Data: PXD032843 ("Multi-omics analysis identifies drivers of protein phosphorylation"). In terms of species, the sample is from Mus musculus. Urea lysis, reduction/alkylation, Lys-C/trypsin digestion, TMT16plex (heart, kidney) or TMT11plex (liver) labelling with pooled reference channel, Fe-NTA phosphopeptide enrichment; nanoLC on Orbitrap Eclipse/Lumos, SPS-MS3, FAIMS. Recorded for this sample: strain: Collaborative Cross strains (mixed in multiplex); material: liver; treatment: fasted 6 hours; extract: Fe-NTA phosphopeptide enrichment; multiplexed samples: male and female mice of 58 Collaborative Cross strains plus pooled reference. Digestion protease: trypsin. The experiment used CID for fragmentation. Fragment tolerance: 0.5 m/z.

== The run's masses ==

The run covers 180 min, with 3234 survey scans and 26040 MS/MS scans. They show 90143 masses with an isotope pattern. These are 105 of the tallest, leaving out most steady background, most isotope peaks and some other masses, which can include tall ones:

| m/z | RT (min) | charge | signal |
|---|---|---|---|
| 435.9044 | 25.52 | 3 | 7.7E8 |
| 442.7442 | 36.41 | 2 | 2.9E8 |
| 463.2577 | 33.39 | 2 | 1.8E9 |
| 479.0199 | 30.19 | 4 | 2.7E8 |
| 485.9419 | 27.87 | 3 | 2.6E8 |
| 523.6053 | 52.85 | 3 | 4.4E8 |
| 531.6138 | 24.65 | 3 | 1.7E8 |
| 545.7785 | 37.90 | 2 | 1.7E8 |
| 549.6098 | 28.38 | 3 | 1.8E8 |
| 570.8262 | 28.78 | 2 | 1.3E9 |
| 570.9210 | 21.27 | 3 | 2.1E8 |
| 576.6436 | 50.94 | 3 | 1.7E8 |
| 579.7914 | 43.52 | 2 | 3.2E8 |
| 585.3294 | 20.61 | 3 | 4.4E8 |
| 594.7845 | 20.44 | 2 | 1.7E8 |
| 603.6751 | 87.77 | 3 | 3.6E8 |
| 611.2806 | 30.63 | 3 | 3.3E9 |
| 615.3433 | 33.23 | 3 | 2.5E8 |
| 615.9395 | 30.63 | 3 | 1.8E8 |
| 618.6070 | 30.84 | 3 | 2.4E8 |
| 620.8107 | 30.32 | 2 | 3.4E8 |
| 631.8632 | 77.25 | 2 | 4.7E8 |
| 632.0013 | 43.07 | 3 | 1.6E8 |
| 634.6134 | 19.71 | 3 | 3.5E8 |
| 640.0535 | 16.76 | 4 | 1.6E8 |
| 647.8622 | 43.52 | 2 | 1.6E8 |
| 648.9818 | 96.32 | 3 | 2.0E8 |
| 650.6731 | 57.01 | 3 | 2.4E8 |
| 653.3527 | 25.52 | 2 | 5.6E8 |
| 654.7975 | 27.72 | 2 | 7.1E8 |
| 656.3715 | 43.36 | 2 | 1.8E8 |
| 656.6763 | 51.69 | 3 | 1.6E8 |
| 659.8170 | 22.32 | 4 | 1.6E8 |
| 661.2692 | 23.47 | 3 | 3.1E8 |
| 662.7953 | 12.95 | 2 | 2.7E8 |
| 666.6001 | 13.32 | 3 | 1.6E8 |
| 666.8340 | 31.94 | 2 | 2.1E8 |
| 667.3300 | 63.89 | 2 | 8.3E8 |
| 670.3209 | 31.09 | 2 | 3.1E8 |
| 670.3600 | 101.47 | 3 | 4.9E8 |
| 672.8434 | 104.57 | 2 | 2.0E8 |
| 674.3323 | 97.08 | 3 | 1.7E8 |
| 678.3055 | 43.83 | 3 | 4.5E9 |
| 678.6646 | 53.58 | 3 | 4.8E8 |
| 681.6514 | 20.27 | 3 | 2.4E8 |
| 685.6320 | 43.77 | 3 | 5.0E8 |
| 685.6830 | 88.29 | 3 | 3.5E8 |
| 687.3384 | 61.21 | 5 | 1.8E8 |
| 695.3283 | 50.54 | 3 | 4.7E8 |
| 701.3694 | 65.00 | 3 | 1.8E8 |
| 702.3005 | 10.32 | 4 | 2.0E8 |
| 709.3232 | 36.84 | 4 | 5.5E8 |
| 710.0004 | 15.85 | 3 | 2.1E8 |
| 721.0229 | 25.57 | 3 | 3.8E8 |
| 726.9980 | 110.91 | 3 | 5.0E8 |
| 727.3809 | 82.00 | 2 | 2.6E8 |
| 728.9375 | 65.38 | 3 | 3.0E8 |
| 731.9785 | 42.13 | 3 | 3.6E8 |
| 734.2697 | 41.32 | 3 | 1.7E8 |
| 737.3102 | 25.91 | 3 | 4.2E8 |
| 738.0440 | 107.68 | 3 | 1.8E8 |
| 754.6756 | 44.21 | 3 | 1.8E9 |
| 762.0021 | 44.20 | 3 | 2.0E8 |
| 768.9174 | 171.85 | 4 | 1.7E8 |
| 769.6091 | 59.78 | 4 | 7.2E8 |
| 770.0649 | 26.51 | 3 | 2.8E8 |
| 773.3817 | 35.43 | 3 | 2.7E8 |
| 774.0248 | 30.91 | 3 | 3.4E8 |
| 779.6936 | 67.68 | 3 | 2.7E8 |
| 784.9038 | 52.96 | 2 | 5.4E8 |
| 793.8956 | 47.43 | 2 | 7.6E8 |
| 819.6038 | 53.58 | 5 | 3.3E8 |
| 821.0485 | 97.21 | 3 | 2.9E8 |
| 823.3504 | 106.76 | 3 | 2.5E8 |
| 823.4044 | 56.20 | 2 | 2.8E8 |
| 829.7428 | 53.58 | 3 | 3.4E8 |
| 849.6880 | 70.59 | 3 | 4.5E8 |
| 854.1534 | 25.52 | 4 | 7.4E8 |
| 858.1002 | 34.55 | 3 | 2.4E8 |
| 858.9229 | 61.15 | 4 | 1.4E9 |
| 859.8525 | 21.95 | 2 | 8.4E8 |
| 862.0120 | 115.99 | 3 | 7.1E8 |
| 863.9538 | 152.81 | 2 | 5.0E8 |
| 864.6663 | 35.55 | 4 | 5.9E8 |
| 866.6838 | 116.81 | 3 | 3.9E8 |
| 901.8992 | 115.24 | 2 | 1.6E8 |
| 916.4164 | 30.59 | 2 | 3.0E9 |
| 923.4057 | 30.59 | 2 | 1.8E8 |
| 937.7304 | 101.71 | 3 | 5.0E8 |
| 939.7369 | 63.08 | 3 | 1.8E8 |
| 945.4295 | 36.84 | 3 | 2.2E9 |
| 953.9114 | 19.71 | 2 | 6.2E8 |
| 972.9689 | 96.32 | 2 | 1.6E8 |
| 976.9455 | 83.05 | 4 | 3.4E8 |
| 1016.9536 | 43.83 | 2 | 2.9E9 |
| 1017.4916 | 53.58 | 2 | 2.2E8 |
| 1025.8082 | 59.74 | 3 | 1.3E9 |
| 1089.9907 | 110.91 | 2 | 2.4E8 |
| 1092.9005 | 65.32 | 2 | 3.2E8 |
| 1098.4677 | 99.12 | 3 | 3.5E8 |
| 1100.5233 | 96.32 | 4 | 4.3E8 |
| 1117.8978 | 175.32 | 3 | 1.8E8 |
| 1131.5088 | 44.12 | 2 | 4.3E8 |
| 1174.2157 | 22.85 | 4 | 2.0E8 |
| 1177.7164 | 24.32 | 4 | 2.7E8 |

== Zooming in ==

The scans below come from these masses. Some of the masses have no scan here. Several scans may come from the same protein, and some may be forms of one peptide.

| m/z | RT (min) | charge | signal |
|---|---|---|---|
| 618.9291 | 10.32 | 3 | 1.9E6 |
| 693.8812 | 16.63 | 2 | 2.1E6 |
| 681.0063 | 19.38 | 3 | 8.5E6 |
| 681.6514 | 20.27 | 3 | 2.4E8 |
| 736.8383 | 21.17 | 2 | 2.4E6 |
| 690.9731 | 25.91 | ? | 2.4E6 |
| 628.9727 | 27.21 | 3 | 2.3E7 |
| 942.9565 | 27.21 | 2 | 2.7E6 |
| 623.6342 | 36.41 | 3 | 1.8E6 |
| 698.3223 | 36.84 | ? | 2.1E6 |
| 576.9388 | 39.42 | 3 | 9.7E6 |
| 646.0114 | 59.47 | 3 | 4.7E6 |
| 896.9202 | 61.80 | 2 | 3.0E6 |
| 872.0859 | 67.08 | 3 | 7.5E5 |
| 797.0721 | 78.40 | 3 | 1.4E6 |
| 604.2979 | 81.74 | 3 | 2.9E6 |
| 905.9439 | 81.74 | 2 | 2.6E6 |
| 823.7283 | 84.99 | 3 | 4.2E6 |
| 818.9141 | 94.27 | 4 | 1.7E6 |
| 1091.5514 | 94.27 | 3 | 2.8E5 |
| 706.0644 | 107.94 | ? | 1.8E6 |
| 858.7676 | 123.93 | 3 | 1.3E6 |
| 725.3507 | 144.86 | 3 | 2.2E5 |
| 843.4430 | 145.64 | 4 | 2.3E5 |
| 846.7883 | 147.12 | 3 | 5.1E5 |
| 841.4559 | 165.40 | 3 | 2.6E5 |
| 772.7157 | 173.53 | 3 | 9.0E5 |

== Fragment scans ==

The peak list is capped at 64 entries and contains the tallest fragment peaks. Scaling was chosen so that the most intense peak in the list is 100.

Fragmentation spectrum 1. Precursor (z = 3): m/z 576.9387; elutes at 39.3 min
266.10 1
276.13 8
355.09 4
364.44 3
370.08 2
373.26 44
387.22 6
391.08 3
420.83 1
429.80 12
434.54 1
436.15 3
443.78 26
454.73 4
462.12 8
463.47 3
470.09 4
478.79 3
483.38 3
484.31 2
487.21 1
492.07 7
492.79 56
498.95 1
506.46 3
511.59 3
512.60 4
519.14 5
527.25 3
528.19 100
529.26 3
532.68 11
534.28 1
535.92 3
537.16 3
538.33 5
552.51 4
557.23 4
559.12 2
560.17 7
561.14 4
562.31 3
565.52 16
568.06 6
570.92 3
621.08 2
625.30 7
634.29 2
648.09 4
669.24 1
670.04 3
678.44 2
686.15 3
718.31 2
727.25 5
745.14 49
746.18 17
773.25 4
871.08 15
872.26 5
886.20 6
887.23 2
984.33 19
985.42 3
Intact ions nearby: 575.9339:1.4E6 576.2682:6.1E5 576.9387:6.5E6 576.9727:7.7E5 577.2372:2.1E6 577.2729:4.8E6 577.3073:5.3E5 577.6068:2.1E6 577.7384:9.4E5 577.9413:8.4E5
Peak labels: 492.79 b7++, 745.14 y7+, 373.26 y7++, 443.78 b7-H3PO4++, 984.33 b7+, 746.18 y7+ isotope, 871.08 b6+, 429.80 y8++, 532.68 b8-H2O++ or b8-NH3++, 276.13 y2+, 462.12 y4+, 886.20 b7-H3PO4+, 872.26 b6+ isotope, 648.09 y6+, 773.25 b6-H3PO4+, 391.08 y3+, 985.42 b7+ isotope, 887.23 b7-H3PO4+ isotope
Interpretation: [TMT6plex]-SES[Phospho]SGNLPSVADTR
Match confidence: 40%
Other possibilities: [TMT6plex]-SESS[Phospho]GNLPSVADTR (40%); [TMT6plex]-S[Phospho]ESSGNLPSVADTR (20%)
Positional isomers that this scan does not fully resolve.

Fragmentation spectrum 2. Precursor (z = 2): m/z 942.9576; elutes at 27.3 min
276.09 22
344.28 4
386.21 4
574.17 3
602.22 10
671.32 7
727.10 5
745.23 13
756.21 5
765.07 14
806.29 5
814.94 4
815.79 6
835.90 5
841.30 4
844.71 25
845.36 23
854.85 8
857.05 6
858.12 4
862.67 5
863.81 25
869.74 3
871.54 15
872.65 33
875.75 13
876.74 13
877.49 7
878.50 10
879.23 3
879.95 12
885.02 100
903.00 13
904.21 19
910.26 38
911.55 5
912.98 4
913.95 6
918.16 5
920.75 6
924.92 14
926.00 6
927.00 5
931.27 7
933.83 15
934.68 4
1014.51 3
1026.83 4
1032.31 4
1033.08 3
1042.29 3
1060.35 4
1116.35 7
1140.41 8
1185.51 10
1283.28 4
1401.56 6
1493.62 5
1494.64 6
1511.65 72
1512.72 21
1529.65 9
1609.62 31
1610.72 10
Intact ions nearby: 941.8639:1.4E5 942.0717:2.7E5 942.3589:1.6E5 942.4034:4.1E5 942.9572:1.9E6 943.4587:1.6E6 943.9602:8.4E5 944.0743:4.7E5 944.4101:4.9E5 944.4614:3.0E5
Peak labels: 1511.65 b13-H3PO4+, 1609.62 b13+, 276.09 y2+, 1512.72 b13-H3PO4+ isotope, 933.83 parent-H2O++, 745.23 y7+, 1185.51 y12-H3PO4+, 602.22 b3+, 1610.72 b13+ isotope, 1140.41 b8+, 671.32 b4-H3PO4+, 1116.35 y11+, 1494.64 b12+, 1401.56 y14-H3PO4+, 756.21 b13-H3PO4++, 841.30 y8-NH3+, 386.21 b1+, 1283.28 y12+, 1042.29 b8-H3PO4+, 574.17 a3+
Interpretation: [TMT6plex]-RSES[Phospho]SGNLPSVADTR
Match confidence: 85%
Other possibilities: [TMT6plex]-RSESS[Phospho]GNLPSVADTR (10%)
Positional isomers that this scan does not fully resolve.

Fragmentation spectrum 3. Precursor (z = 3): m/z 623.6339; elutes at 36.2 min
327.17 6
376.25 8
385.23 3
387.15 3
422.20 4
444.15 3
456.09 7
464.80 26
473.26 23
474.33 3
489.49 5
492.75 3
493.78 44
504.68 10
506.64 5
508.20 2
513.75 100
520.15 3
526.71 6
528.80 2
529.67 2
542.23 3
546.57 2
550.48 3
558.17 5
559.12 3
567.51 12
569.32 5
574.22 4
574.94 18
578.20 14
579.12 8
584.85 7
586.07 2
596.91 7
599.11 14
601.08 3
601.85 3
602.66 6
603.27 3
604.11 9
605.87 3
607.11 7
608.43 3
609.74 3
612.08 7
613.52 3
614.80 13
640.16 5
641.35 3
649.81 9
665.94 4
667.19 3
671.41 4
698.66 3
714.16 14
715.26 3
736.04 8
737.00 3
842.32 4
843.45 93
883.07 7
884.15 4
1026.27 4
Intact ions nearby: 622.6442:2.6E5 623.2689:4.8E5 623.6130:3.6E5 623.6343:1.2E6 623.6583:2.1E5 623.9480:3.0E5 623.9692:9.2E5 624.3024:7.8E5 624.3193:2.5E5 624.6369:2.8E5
Peak labels: 513.75 y6++, 843.45 b5+, 464.80 y6-H3PO4++, 473.26 b2+ or y2+, 578.20 y7++, 504.68 y6-H2O++, 649.81 b9-H3PO4++ or y9-H3PO4++, 376.25 y1+, 671.41 y4-H3PO4+
Interpretation: [TMT6plex]-NELQEPC[Carbamidomethyl]ES[Phospho]PK[TMT6plex]
Match confidence: 99%

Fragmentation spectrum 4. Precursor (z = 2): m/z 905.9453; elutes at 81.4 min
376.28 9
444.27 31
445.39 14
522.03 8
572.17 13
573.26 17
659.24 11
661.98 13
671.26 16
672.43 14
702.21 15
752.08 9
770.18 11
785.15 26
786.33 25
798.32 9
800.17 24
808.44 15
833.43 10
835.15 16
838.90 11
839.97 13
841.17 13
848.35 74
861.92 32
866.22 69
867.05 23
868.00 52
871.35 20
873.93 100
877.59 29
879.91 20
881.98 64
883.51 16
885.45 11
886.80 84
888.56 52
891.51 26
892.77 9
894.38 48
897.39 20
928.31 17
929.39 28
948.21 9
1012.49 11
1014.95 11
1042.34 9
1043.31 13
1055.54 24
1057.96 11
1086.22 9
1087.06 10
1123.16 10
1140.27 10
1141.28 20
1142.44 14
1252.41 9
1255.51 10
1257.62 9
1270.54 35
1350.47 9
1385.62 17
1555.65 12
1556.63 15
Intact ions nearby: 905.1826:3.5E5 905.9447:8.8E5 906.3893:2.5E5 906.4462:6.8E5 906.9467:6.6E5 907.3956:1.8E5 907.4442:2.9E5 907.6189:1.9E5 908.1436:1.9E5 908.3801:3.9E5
Peak labels: 444.27 b2+, 785.15 b5-H3PO4+, 800.17 y7+, 1141.28 b8-H3PO4+, 928.31 y8+, 573.26 b3+, 671.26 y6+, 702.21 b4+, 1142.44 b8-H3PO4+ isotope, 572.17 y5+, 1140.27 b7+, 1042.34 b7-H3PO4+, 1350.47 y11-NH3+
Interpretation: [TMT6plex]-VDEET[Phospho]QEVLGNLR
Match confidence: 90%

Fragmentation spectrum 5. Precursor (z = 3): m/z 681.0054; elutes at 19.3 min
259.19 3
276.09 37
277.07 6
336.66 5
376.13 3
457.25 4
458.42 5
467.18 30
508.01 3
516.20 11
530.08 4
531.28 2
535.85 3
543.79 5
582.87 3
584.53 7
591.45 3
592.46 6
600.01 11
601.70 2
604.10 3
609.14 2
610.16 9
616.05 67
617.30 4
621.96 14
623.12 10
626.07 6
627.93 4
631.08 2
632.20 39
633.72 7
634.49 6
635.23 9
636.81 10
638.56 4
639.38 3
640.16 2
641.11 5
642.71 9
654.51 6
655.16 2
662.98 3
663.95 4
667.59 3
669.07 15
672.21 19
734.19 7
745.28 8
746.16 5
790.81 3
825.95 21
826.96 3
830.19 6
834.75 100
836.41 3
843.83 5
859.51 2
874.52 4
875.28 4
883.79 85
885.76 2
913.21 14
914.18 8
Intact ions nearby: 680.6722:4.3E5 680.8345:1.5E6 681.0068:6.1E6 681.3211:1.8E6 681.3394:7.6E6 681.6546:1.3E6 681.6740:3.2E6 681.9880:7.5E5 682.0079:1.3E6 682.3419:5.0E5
Peak labels: 834.75 b14-H3PO4++, 883.79 b14++, 276.09 y2+, 825.95 b13++, 600.01 b9-H3PO4++, 642.71 y12++, 745.28 y7+, 746.16 y7+ isotope
Interpretation: [TMT6plex]-RRSESS[Phospho]GNLPSVADTR
Match confidence: 45%
Other possibilities: [TMT6plex]-RRSES[Phospho]SGNLPSVADTR (25%); [TMT6plex]-RRSESSGNLPS[Phospho]VADTR (10%); [TMT6plex]-RRS[Phospho]ESSGNLPSVADTR (10%)
Positional isomers that this scan does not fully resolve.

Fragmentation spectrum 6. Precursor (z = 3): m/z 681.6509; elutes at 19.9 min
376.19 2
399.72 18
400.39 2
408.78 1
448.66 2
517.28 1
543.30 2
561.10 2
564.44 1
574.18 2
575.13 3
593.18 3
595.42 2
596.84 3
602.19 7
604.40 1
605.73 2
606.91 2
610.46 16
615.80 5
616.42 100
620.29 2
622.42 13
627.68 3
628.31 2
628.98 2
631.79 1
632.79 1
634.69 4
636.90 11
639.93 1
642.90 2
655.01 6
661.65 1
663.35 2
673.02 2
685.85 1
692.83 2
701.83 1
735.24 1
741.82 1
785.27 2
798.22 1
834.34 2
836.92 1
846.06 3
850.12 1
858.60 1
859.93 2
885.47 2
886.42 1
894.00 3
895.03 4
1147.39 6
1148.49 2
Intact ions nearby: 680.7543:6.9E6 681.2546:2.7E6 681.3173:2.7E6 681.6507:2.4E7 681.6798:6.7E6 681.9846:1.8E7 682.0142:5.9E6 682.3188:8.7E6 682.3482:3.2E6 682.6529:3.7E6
Peak labels: 610.46 b11++, 895.03 y7+, 894.00 b8+
Interpretation: [Acetyl]-MIGVNSIHS[Phospho]SAGRLRS[Phospho]R
Match confidence: 15%
Other possibilities: [Acetyl]-MIGVNSIHSS[Phospho]AGRLRS[Phospho]R (10%); [TMT6plex]-S[Phospho]GSSASESYADQTSK[TMT6plex] (10%)

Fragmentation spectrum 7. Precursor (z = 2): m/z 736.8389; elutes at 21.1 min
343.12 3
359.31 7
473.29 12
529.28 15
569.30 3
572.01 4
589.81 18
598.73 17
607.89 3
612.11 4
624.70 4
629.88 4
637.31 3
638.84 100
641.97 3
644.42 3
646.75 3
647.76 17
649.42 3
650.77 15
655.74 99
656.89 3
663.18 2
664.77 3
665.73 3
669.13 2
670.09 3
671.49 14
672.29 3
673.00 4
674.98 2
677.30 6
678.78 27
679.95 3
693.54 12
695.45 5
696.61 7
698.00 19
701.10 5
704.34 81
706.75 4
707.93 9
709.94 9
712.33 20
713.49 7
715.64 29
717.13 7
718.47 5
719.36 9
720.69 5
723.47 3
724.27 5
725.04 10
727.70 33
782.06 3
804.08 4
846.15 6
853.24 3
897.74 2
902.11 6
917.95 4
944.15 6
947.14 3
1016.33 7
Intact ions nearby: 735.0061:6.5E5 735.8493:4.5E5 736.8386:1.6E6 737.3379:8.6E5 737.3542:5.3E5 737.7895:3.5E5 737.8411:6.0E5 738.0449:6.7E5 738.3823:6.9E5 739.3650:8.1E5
Peak labels: 655.74 y5+, 727.70 parent-H2O++, 529.28 b3+, 359.31 y3+, 637.31 y5-H2O+, 656.89 y5+ isotope
Interpretation: [TMT6plex]-LADAM[Oxidation]AES[Phospho]PSR
Match confidence: 85%

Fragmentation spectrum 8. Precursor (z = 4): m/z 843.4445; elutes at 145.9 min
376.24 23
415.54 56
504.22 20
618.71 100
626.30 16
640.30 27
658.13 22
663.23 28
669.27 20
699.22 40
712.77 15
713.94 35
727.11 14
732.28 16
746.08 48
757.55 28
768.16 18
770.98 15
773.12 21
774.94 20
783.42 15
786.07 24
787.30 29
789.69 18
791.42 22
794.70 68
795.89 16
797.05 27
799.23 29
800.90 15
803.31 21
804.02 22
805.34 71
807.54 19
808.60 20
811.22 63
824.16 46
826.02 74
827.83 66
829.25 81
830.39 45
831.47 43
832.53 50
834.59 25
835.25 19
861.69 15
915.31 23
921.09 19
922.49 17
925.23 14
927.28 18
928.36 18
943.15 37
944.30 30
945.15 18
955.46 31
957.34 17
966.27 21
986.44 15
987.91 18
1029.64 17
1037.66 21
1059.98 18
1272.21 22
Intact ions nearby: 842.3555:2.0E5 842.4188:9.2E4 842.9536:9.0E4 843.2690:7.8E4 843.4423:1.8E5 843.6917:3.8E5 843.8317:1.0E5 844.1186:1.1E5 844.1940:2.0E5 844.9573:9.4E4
Peak labels: 618.71 y9++, 829.25 y5+, 826.02 b14++, 415.54 y5++, 830.39 y5+ isotope, 640.30 b4-H2O+, 376.24 y1+, 658.13 b4+, 1037.66 y17++, 504.22 y2+, 987.91 y16++, 732.28 y4+
Interpretation: [TMT6plex]-SPDEPSTPGTVVSS[Phospho]PSISTPPIVPDIQK[TMT6plex]
Match confidence: 20%
Other possibilities: [TMT6plex]-SPDEPSTPGTVVSSPSIST[Phospho]PPIVPDIQK[TMT6plex] (15%); [TMT6plex]-SPDEPSTPGTVVSSPSIS[Phospho]TPPIVPDIQK[TMT6plex] (15%); [TMT6plex]-SPDEPSTPGTVVSSPS[Phospho]ISTPPIVPDIQK[TMT6plex] (15%)
Positional isomers that this scan does not fully resolve.

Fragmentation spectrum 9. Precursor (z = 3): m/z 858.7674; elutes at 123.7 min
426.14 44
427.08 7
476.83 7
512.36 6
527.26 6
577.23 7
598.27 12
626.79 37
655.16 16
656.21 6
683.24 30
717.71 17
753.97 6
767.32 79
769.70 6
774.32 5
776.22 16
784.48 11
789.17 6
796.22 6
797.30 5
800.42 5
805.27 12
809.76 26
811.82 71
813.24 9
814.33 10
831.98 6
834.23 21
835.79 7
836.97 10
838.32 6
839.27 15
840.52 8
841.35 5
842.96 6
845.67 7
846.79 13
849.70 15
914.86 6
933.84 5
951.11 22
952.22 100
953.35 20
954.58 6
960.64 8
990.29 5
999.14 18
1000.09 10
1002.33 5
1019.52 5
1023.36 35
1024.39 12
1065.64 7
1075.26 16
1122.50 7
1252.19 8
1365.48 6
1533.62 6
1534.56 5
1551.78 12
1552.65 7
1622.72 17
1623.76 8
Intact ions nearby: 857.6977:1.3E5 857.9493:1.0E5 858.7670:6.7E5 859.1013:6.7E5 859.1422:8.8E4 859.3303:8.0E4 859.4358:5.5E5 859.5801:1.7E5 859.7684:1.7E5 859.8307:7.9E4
Peak labels: 952.22 y9+, 767.32 b12-H2O++, 811.82 b13++, 426.14 y4+, 626.79 b9++, 1023.36 y10+, 683.24 b10++, 953.35 y9+ isotope, 999.14 b6+, 717.71 b11-H2O++, 1622.72 b13+, 776.22 b12++, 655.16 y6+, 1075.26 b18++, 839.27 b5+, 1024.39 y10+ isotope, 1551.78 b12+, 1000.09 b6+ isotope, 1252.19 b9+, 1623.76 b13+ isotope, 960.64 b16++, 427.08 y4+ isotope, 1122.50 y11+, 1552.65 b12+ isotope, 476.83 y9++, 512.36 y10++, 1533.62 b12-H2O+, 838.32 y8-NH3+, 656.21 y6+ isotope, 1365.48 b10+, 1534.56 b12-H2O+ isotope
Interpretation: [TMT6plex]-LS[Phospho]EEAC[Carbamidomethyl]PGVLSVAPTVTQPPGR
Match confidence: 90%

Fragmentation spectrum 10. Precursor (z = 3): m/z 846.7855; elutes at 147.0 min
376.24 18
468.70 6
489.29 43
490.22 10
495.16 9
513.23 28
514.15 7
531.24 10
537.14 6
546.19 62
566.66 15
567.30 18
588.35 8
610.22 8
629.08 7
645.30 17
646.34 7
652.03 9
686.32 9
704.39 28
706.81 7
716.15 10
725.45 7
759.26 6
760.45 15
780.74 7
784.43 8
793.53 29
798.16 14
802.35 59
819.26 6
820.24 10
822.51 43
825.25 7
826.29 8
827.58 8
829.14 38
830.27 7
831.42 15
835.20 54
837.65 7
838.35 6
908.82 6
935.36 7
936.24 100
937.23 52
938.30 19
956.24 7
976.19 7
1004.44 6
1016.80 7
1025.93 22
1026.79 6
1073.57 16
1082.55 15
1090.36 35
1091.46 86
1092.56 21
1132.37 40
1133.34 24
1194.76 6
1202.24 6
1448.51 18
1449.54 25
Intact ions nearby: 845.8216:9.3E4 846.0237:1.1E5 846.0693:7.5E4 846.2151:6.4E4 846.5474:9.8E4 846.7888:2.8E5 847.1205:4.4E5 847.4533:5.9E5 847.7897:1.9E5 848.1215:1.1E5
Peak labels: 936.24 b6+, 546.19 y8++, 802.35 y13++, 937.23 b6+ isotope, 489.29 y2+, 1132.37 b8+, 1090.36 y8+, 1133.34 b8+ isotope, 1025.93 b17++, 1448.51 b11+, 376.24 y1+, 645.30 y4+, 566.66 b8++, 798.16 b13-H3PO4++, 716.15 b11-H2O++ or b11-NH3++, 490.22 y2+ isotope, 610.22 b9++ or y9++, 588.35 y3+, 935.36 b7-H3PO4+, 629.08 b3+, 646.34 y4+ isotope, 837.65 b13-H2O++, 759.26 y5+, 838.35 b6-H3PO4+
Interpretation: [TMT6plex]-AM[Oxidation]T[Phospho]PPLPVSTQPFSNGVLK[TMT6plex]
Match confidence: 99%

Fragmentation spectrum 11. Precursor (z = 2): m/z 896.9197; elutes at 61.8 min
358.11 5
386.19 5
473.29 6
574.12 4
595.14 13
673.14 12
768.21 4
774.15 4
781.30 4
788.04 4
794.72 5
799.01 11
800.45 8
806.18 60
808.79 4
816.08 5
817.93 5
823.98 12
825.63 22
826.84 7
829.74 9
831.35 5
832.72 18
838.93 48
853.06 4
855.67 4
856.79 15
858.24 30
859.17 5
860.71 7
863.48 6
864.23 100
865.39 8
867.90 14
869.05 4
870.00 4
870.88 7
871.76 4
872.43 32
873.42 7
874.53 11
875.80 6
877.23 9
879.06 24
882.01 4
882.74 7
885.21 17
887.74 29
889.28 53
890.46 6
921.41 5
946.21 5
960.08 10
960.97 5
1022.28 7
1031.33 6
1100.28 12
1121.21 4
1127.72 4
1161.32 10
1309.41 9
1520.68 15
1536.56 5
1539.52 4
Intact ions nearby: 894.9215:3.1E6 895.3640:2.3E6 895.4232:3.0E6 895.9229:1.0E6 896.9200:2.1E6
Peak labels: 806.18 y8-H3PO4+, 889.28 b7+, 887.74 parent-H2O++, 1520.68 b14-H3PO4+, 595.14 y5+, 1100.28 b10-H3PO4+, 673.14 b5+, 960.08 b8+, 1309.41 y13-H3PO4+, 1022.28 y10-H3PO4+, 890.46 b7+ isotope, 1031.33 b9+, 473.29 b3+, 921.41 y9-H3PO4+, 386.19 b2+, 816.08 y7-NH3+, 358.11 a2+, 960.97 b8+ isotope, 574.12 b4+, 774.15 b6+, 1121.21 y11-H3PO4+
Interpretation: [TMT6plex]-GVSTVTDAAS[Phospho]GTFDR
Match confidence: 95%

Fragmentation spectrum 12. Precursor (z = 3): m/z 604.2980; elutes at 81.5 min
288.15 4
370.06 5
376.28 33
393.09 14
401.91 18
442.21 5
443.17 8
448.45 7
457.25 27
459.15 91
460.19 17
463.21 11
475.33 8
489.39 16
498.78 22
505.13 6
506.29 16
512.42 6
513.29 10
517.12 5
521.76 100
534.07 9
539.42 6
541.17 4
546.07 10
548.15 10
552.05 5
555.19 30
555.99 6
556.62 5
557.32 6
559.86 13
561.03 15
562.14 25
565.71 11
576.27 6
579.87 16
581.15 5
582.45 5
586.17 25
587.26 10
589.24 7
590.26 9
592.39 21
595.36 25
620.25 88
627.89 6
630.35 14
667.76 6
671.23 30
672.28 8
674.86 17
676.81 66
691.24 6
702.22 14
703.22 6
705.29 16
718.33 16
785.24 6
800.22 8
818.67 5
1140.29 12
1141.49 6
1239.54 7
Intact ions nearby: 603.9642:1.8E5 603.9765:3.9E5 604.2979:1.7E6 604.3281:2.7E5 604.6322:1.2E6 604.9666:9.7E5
The same neutral mass as scan 4, at another charge and at about the same time. Recurring here: scan 4's b4+, b7+, y6+ and y7+.
Peak labels: 521.76 b7-H3PO4++, 459.15 y4+, 620.25 b8++ or y10++, 676.81 b9++, 671.23 y6+, 457.25 b6-H3PO4++, 401.91 y3+, 460.19 y4+ isotope, 705.29 b10++, 506.29 b6++ or y9-H3PO4++, 702.22 b4+, 1140.29 b7+, 800.22 y7+, 672.28 y6+ isotope, 1239.54 b8+, 703.22 b4+ isotope, 627.89 b9-H3PO4++, 785.24 b5-H3PO4+, 667.76 b9-H2O++, 818.67 b12++, 288.15 y2+
Interpretation: [TMT6plex]-VDEET[Phospho]QEVLGNLR
Match confidence: 99%

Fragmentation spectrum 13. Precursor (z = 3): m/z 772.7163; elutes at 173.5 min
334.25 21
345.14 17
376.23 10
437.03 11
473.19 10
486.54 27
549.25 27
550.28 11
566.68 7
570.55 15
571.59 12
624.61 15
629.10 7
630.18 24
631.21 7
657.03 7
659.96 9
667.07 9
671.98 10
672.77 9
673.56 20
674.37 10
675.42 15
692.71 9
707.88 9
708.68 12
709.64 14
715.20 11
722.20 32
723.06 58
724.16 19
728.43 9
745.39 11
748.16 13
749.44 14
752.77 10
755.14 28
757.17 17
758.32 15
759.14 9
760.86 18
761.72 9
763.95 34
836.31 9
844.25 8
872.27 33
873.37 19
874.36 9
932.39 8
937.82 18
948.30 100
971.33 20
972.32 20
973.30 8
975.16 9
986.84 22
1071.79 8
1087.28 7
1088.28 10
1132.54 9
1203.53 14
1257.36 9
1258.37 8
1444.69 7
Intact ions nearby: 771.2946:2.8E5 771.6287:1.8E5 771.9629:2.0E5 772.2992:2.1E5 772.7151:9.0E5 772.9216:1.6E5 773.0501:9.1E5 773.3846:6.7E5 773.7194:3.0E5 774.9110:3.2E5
Peak labels: 723.06 y12++, 872.27 b6+, 722.20 b11-H3PO4++, 549.25 y5+, 630.18 b4+, 971.33 b7+, 673.56 y11++ or y12-H3PO4++, 873.37 b6+ isotope, 757.17 y7-H2O+, 345.14 y3+, 550.28 y5+ isotope, 1071.79 b17++, 1444.69 y12+, 631.21 b4+ isotope, 1087.28 y10-H3PO4+, 629.10 b10-H3PO4++
Interpretation: [TMT6plex]-SVTLLEVC[Carbamidomethyl]GS[Phospho]WPEGFGLR
Match confidence: 90%

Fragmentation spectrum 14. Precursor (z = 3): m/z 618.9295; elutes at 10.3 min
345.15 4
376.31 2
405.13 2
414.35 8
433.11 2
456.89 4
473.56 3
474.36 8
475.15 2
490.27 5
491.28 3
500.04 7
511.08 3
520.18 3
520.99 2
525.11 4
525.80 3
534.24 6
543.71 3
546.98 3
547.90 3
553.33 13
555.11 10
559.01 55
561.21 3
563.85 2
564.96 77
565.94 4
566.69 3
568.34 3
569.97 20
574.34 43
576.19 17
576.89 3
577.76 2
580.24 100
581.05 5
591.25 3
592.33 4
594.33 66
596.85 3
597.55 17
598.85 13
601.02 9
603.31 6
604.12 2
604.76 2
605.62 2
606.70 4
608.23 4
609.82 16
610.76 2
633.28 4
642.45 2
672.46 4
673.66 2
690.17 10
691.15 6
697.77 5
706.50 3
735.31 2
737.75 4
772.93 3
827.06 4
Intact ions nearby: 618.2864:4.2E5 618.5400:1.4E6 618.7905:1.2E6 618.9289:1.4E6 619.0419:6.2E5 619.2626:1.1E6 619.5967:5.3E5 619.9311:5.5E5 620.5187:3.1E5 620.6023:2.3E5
Peak labels: 574.34 b7-H2O++, 555.11 b12-H2O+++, 690.17 y6+, 474.36 y4+, 534.24 b7-H3PO4++, 603.31 y5+, 691.15 y6+ isotope, 345.15 y3+, 604.12 y5+ isotope, 642.45 b9-H3PO4++
Interpretation: [TMT6plex]-HMSS[Phospho]M[Oxidation]EHSEEGLR
Match confidence: 50%
Other possibilities: [TMT6plex]-HM[Oxidation]SS[Phospho]MEHSEEGLR (20%); [TMT6plex]-HM[Oxidation]S[Phospho]SMEHSEEGLR (15%)
Positional isomers that this scan does not fully resolve.

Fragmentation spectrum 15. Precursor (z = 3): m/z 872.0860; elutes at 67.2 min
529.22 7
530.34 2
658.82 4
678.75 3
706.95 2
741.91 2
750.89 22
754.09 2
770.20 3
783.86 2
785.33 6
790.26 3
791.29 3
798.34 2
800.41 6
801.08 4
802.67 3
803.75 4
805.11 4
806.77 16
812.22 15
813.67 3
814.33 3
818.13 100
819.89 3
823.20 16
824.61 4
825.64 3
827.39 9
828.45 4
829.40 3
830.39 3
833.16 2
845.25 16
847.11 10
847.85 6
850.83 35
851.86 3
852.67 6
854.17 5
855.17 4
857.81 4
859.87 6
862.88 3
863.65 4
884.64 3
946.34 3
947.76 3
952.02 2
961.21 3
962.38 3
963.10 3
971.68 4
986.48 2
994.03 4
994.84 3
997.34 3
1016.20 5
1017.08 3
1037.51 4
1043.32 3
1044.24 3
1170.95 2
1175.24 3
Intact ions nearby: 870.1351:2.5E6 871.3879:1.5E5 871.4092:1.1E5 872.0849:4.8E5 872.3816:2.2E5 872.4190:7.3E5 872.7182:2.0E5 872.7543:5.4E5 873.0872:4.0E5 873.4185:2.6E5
Peak labels: 818.13 b6+, 750.89 y14++, 847.11 y8+, 529.22 b3+, 678.75 b11-H3PO4++, 946.34 y9+, 986.48 b18-H3PO4++, 530.34 b3+ isotope
Interpretation: [TMT6plex]-LADAM[Oxidation]AES[Phospho]PSRDVVGSGTELQR
Match confidence: 98%

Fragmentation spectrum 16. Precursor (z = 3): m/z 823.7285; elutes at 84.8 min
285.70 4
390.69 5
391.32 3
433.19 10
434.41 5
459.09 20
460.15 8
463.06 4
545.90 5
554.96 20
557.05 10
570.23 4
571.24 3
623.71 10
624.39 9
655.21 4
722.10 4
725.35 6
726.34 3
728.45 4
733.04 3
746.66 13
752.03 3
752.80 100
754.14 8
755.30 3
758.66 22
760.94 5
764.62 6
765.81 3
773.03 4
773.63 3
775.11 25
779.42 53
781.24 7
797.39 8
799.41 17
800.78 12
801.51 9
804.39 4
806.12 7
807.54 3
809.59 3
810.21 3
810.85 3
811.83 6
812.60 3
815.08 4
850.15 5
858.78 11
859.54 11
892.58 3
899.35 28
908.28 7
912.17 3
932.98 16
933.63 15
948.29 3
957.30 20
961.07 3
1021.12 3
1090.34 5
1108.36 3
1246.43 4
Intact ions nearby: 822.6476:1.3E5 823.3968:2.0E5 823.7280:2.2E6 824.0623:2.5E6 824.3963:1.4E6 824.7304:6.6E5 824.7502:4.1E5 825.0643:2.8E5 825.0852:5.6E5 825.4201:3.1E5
Peak labels: 752.80 b13-H3PO4++, 459.09 b2-H3PO4+, 957.30 y17++, 554.96 y9++, 858.78 y15++, 433.19 y2+, 557.05 b2+, 801.51 y14-H2O++ or b13++, 460.15 b2-H3PO4+ isotope, 655.21 b4-H3PO4+, 570.23 y3+, 733.04 y13-H3PO4++
Interpretation: [TMT6plex]-C[Carbamidomethyl]S[Phospho]PVPGLSSS[Phospho]PSGSPLHGK[TMT6plex]
Match confidence: 65%
Other possibilities: [TMT6plex]-C[Carbamidomethyl]S[Phospho]PVPGLS[Phospho]SSPSGSPLHGK[TMT6plex] (15%); [TMT6plex]-C[Carbamidomethyl]S[Phospho]PVPGLSS[Phospho]SPSGSPLHGK[TMT6plex] (10%)
Positional isomers that this scan does not fully resolve.

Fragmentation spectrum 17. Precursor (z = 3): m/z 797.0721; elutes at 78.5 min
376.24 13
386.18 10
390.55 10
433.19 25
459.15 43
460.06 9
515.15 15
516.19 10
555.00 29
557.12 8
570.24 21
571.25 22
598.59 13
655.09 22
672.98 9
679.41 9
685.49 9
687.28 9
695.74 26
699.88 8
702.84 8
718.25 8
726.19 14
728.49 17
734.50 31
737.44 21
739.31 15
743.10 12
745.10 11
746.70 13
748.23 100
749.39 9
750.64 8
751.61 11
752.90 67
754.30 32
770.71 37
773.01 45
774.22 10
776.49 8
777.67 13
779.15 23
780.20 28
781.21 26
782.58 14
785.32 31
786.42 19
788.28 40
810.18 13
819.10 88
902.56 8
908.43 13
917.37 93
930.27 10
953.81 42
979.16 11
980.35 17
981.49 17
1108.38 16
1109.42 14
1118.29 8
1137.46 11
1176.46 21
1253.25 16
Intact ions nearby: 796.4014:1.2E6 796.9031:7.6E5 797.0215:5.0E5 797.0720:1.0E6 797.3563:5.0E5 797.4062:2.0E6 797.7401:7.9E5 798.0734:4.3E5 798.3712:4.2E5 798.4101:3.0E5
Peak labels: 917.37 y17++, 819.10 y15++, 752.90 b13-H2O++ or b4+, 459.15 b2-H3PO4+, 770.71 y14++, 555.00 y9++, 780.20 y5+, 433.19 y2+, 655.09 b4-H3PO4+, 570.24 y3+, 1108.38 y9+, 1109.42 y9+ isotope, 376.24 y1+, 598.59 y10++, 979.16 b17++, 460.06 b2-H3PO4+ isotope, 685.49 y12++, 557.12 b2+
Interpretation: [TMT6plex]-C[Carbamidomethyl]S[Phospho]PVPGLSSSPSGSPLHGK[TMT6plex]
Match confidence: 98%

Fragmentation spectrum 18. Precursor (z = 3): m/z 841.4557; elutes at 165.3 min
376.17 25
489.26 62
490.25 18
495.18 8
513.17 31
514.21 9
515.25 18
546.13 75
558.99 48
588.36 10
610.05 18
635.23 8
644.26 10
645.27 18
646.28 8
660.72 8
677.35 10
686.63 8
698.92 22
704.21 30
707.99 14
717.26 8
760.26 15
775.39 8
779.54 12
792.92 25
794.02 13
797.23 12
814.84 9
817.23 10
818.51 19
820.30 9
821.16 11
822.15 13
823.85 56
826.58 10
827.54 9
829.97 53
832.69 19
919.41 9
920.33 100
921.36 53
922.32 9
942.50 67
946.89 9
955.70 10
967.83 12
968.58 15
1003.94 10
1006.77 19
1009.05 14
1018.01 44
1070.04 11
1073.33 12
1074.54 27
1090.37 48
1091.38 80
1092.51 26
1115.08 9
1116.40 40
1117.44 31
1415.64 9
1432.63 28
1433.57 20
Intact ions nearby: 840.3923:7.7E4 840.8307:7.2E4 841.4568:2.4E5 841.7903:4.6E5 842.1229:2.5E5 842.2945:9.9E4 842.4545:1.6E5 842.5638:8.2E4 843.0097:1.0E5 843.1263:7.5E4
Against scan 10, this peptide measures about 15.99 Da lighter. The peaks in common include that scan's y1+, y2+, y3+, y4+ and y8+. Moved by the same mass: that scan's b6+ to 920.33, b8+ to 1116.40, b11+ to 1432.63.
Peak labels: 920.33 b6+, 489.26 y2+, 921.36 b6+ isotope, 829.97 b13-H2O++, 1090.37 y8+, 1116.40 b8+, 1117.44 b8+ isotope, 704.21 y11++, 1432.63 b11+, 376.17 y1+, 792.92 y13-H2O++, 1433.57 b11+ isotope, 610.05 y9++, 515.25 b3-H3PO4+, 490.25 y2+ isotope, 645.27 y4+, 968.58 b17-H3PO4++, 707.99 b11-H2O++, 967.83 b16++, 588.36 y3+, 955.70 y16++, 919.41 b7-H3PO4+, 660.72 y10++, 717.26 b11++, 646.28 y4+ isotope
Interpretation: [TMT6plex]-AMT[Phospho]PPLPVSTQPFSNGVLK[TMT6plex]
Match confidence: 99%

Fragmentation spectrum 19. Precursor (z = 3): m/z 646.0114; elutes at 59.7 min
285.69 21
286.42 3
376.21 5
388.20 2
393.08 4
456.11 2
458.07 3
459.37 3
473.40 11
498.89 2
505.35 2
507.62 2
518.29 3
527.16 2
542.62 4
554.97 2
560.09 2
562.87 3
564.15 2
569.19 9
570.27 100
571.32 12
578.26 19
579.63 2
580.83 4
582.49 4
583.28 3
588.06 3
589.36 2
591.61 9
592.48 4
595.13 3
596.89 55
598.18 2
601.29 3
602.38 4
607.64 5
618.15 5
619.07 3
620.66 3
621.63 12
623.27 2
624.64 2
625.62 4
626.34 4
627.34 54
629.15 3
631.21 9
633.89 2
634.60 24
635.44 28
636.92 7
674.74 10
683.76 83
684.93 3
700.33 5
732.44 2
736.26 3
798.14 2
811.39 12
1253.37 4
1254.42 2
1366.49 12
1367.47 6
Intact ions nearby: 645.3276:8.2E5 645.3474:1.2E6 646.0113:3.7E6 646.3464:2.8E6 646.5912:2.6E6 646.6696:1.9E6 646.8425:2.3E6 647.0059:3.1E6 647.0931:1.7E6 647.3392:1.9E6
Peak labels: 570.27 y3+, 683.76 b12++, 627.34 b11++, 634.60 b12-H3PO4++, 285.69 y3++, 578.26 b11-H3PO4++, 571.32 y3+ isotope, 1366.49 b12+, 473.40 y2+, 674.74 b12-H2O++, 631.21 b5+, 591.61 b10++, 1367.47 b12+ isotope, 376.21 y1+, 700.33 b6-H3PO4+, 1253.37 b11+, 542.62 b10-H3PO4++, 459.37 b3+, 388.20 b2+, 1254.42 b11+ isotope, 527.16 b9++, 798.14 b6+, 560.09 b4+
Interpretation: [TMT6plex]-TGATAS[Phospho]PSAEALPPK[TMT6plex]
Match confidence: 95%
Other possibilities: [TMT6plex]-TGATASPS[Phospho]AEALPPK[TMT6plex] (5%)
Positional isomers that this scan does not fully resolve.

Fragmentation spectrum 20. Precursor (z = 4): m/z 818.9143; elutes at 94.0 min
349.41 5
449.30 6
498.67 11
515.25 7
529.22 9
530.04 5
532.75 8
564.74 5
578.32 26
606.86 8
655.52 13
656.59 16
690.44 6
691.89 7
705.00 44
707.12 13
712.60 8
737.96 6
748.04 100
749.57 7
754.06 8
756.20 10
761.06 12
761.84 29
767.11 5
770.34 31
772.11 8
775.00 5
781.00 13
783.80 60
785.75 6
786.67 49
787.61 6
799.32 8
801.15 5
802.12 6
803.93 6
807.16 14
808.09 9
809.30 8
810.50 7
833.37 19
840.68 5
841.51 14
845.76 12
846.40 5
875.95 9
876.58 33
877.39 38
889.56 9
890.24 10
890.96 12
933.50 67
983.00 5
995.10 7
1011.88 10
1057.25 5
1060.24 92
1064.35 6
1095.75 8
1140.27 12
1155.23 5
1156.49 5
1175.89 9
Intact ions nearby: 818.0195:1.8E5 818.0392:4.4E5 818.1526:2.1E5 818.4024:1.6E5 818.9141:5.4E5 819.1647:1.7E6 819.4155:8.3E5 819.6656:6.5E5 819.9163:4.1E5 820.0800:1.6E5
Peak labels: 748.04 y13++, 933.50 y17++, 783.80 y14++ or y22+++, 705.00 b10++, 876.58 y16++, 761.84 b11++, 833.37 y15++, 655.52 b9++ or y18+++, 845.76 b13-H2O++ or b13-NH3++, 890.24 b14++, 529.22 b7-H3PO4++, 889.56 b15-H3PO4++, 712.60 b11-H3PO4++, 449.30 b6-H3PO4++, 349.41 b4-H3PO4++
Interpretation: [TMT6plex]-RLS[Phospho]EEAC[Carbamidomethyl]PGVLSVAPTVTQPPGREEQR
Match confidence: 90%

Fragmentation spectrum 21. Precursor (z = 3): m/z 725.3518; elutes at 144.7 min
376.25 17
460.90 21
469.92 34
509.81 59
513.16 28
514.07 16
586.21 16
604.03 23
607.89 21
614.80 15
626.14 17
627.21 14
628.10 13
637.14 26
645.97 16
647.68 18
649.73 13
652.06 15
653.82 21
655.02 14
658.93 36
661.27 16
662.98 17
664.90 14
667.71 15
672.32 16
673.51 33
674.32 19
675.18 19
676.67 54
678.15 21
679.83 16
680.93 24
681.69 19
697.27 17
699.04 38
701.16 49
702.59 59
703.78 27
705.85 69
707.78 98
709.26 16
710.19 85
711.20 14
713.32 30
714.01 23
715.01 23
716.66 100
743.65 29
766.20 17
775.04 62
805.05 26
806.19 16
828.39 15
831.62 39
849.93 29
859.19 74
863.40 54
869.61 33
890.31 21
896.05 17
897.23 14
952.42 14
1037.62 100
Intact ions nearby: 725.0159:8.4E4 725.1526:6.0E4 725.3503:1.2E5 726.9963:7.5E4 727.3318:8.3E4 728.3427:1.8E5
Peak labels: no ion series assigned
Interpretation: no reliable match

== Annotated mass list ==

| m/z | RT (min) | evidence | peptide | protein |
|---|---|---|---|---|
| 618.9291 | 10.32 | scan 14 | [TMT6plex]-HMSS[Phospho]M[Oxidation]EHSEEGLR (site uncertain) | Bcas3 |
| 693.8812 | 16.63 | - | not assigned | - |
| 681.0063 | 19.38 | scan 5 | [TMT6plex]-RRSESS[Phospho]GNLPSVADTR (site uncertain) | Akap1 |
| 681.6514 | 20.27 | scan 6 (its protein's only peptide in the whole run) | [Acetyl]-MIGVNSIHS[Phospho]SAGRLRS[Phospho]R (only a guess) | Psd, if the peptide is right (rests on one peptide) |
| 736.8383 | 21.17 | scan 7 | [TMT6plex]-LADAM[Oxidation]AES[Phospho]PSR | Bcas3 |
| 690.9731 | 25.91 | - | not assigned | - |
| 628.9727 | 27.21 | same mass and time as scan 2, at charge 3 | [TMT6plex]-RSES[Phospho]SGNLPSVADTR (site uncertain) | Akap1 |
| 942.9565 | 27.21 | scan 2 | [TMT6plex]-RSES[Phospho]SGNLPSVADTR (site uncertain) | Akap1 |
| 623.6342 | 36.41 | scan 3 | [TMT6plex]-NELQEPC[Carbamidomethyl]ES[Phospho]PK[TMT6plex] | Pcf11 |
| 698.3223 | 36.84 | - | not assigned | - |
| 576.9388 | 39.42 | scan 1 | [TMT6plex]-SES[Phospho]SGNLPSVADTR (site uncertain) | Akap1 |
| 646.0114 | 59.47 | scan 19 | [TMT6plex]-TGATAS[Phospho]PSAEALPPK[TMT6plex] (site uncertain) | Akap1 |
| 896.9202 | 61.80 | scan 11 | [TMT6plex]-GVSTVTDAAS[Phospho]GTFDR | Bcas3 |
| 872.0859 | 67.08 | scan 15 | [TMT6plex]-LADAM[Oxidation]AES[Phospho]PSRDVVGSGTELQR | Bcas3 |
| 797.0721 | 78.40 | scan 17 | [TMT6plex]-C[Carbamidomethyl]S[Phospho]PVPGLSSSPSGSPLHGK[TMT6plex] | Bcas3 |
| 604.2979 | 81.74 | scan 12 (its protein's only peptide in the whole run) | [TMT6plex]-VDEET[Phospho]QEVLGNLR | Sdf4 (rests on one peptide) |
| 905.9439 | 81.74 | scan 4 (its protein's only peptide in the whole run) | [TMT6plex]-VDEET[Phospho]QEVLGNLR | Sdf4 (rests on one peptide) |
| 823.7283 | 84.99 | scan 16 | [TMT6plex]-C[Carbamidomethyl]S[Phospho]PVPGLSSS[Phospho]PSGSPLHGK[TMT6plex] (site uncertain) | Bcas3 |
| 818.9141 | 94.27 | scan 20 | [TMT6plex]-RLS[Phospho]EEAC[Carbamidomethyl]PGVLSVAPTVTQPPGREEQR | Akap1 |
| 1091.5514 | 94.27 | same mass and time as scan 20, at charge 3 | [TMT6plex]-RLS[Phospho]EEAC[Carbamidomethyl]PGVLSVAPTVTQPPGREEQR | Akap1 |
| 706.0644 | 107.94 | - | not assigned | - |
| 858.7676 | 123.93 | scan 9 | [TMT6plex]-LS[Phospho]EEAC[Carbamidomethyl]PGVLSVAPTVTQPPGR | Akap1 |
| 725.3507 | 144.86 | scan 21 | not assigned | - |
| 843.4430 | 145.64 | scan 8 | [TMT6plex]-SPDEPSTPGTVVSS[Phospho]PSISTPPIVPDIQK[TMT6plex] (only a guess) | Pcf11, if the peptide is right |
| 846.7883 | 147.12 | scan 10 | [TMT6plex]-AM[Oxidation]T[Phospho]PPLPVSTQPFSNGVLK[TMT6plex] | Akap1 |
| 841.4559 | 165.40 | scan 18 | [TMT6plex]-AMT[Phospho]PPLPVSTQPFSNGVLK[TMT6plex] | Akap1 |
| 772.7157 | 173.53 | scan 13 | [TMT6plex]-SVTLLEVC[Carbamidomethyl]GS[Phospho]WPEGFGLR | Bcas3 |

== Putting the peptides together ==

- Scans 1, 2, 5, 9, 10, 18, 19 and 20: 7 peptides of A-kinase anchor protein 1, mitochondrial (Akap1, O08715). These scans cover residues 53-79, 99-114, 373-387 and 485-503 of its 857 residues.
- Scans 7, 11, 13, 14, 15, 16 and 17: 6 peptides of BCAS3 microtubule associated cell migration factor (Bcas3, Q8CCN5). These scans cover residues 479-497, 814-859 and 862-883 of its 928 residues.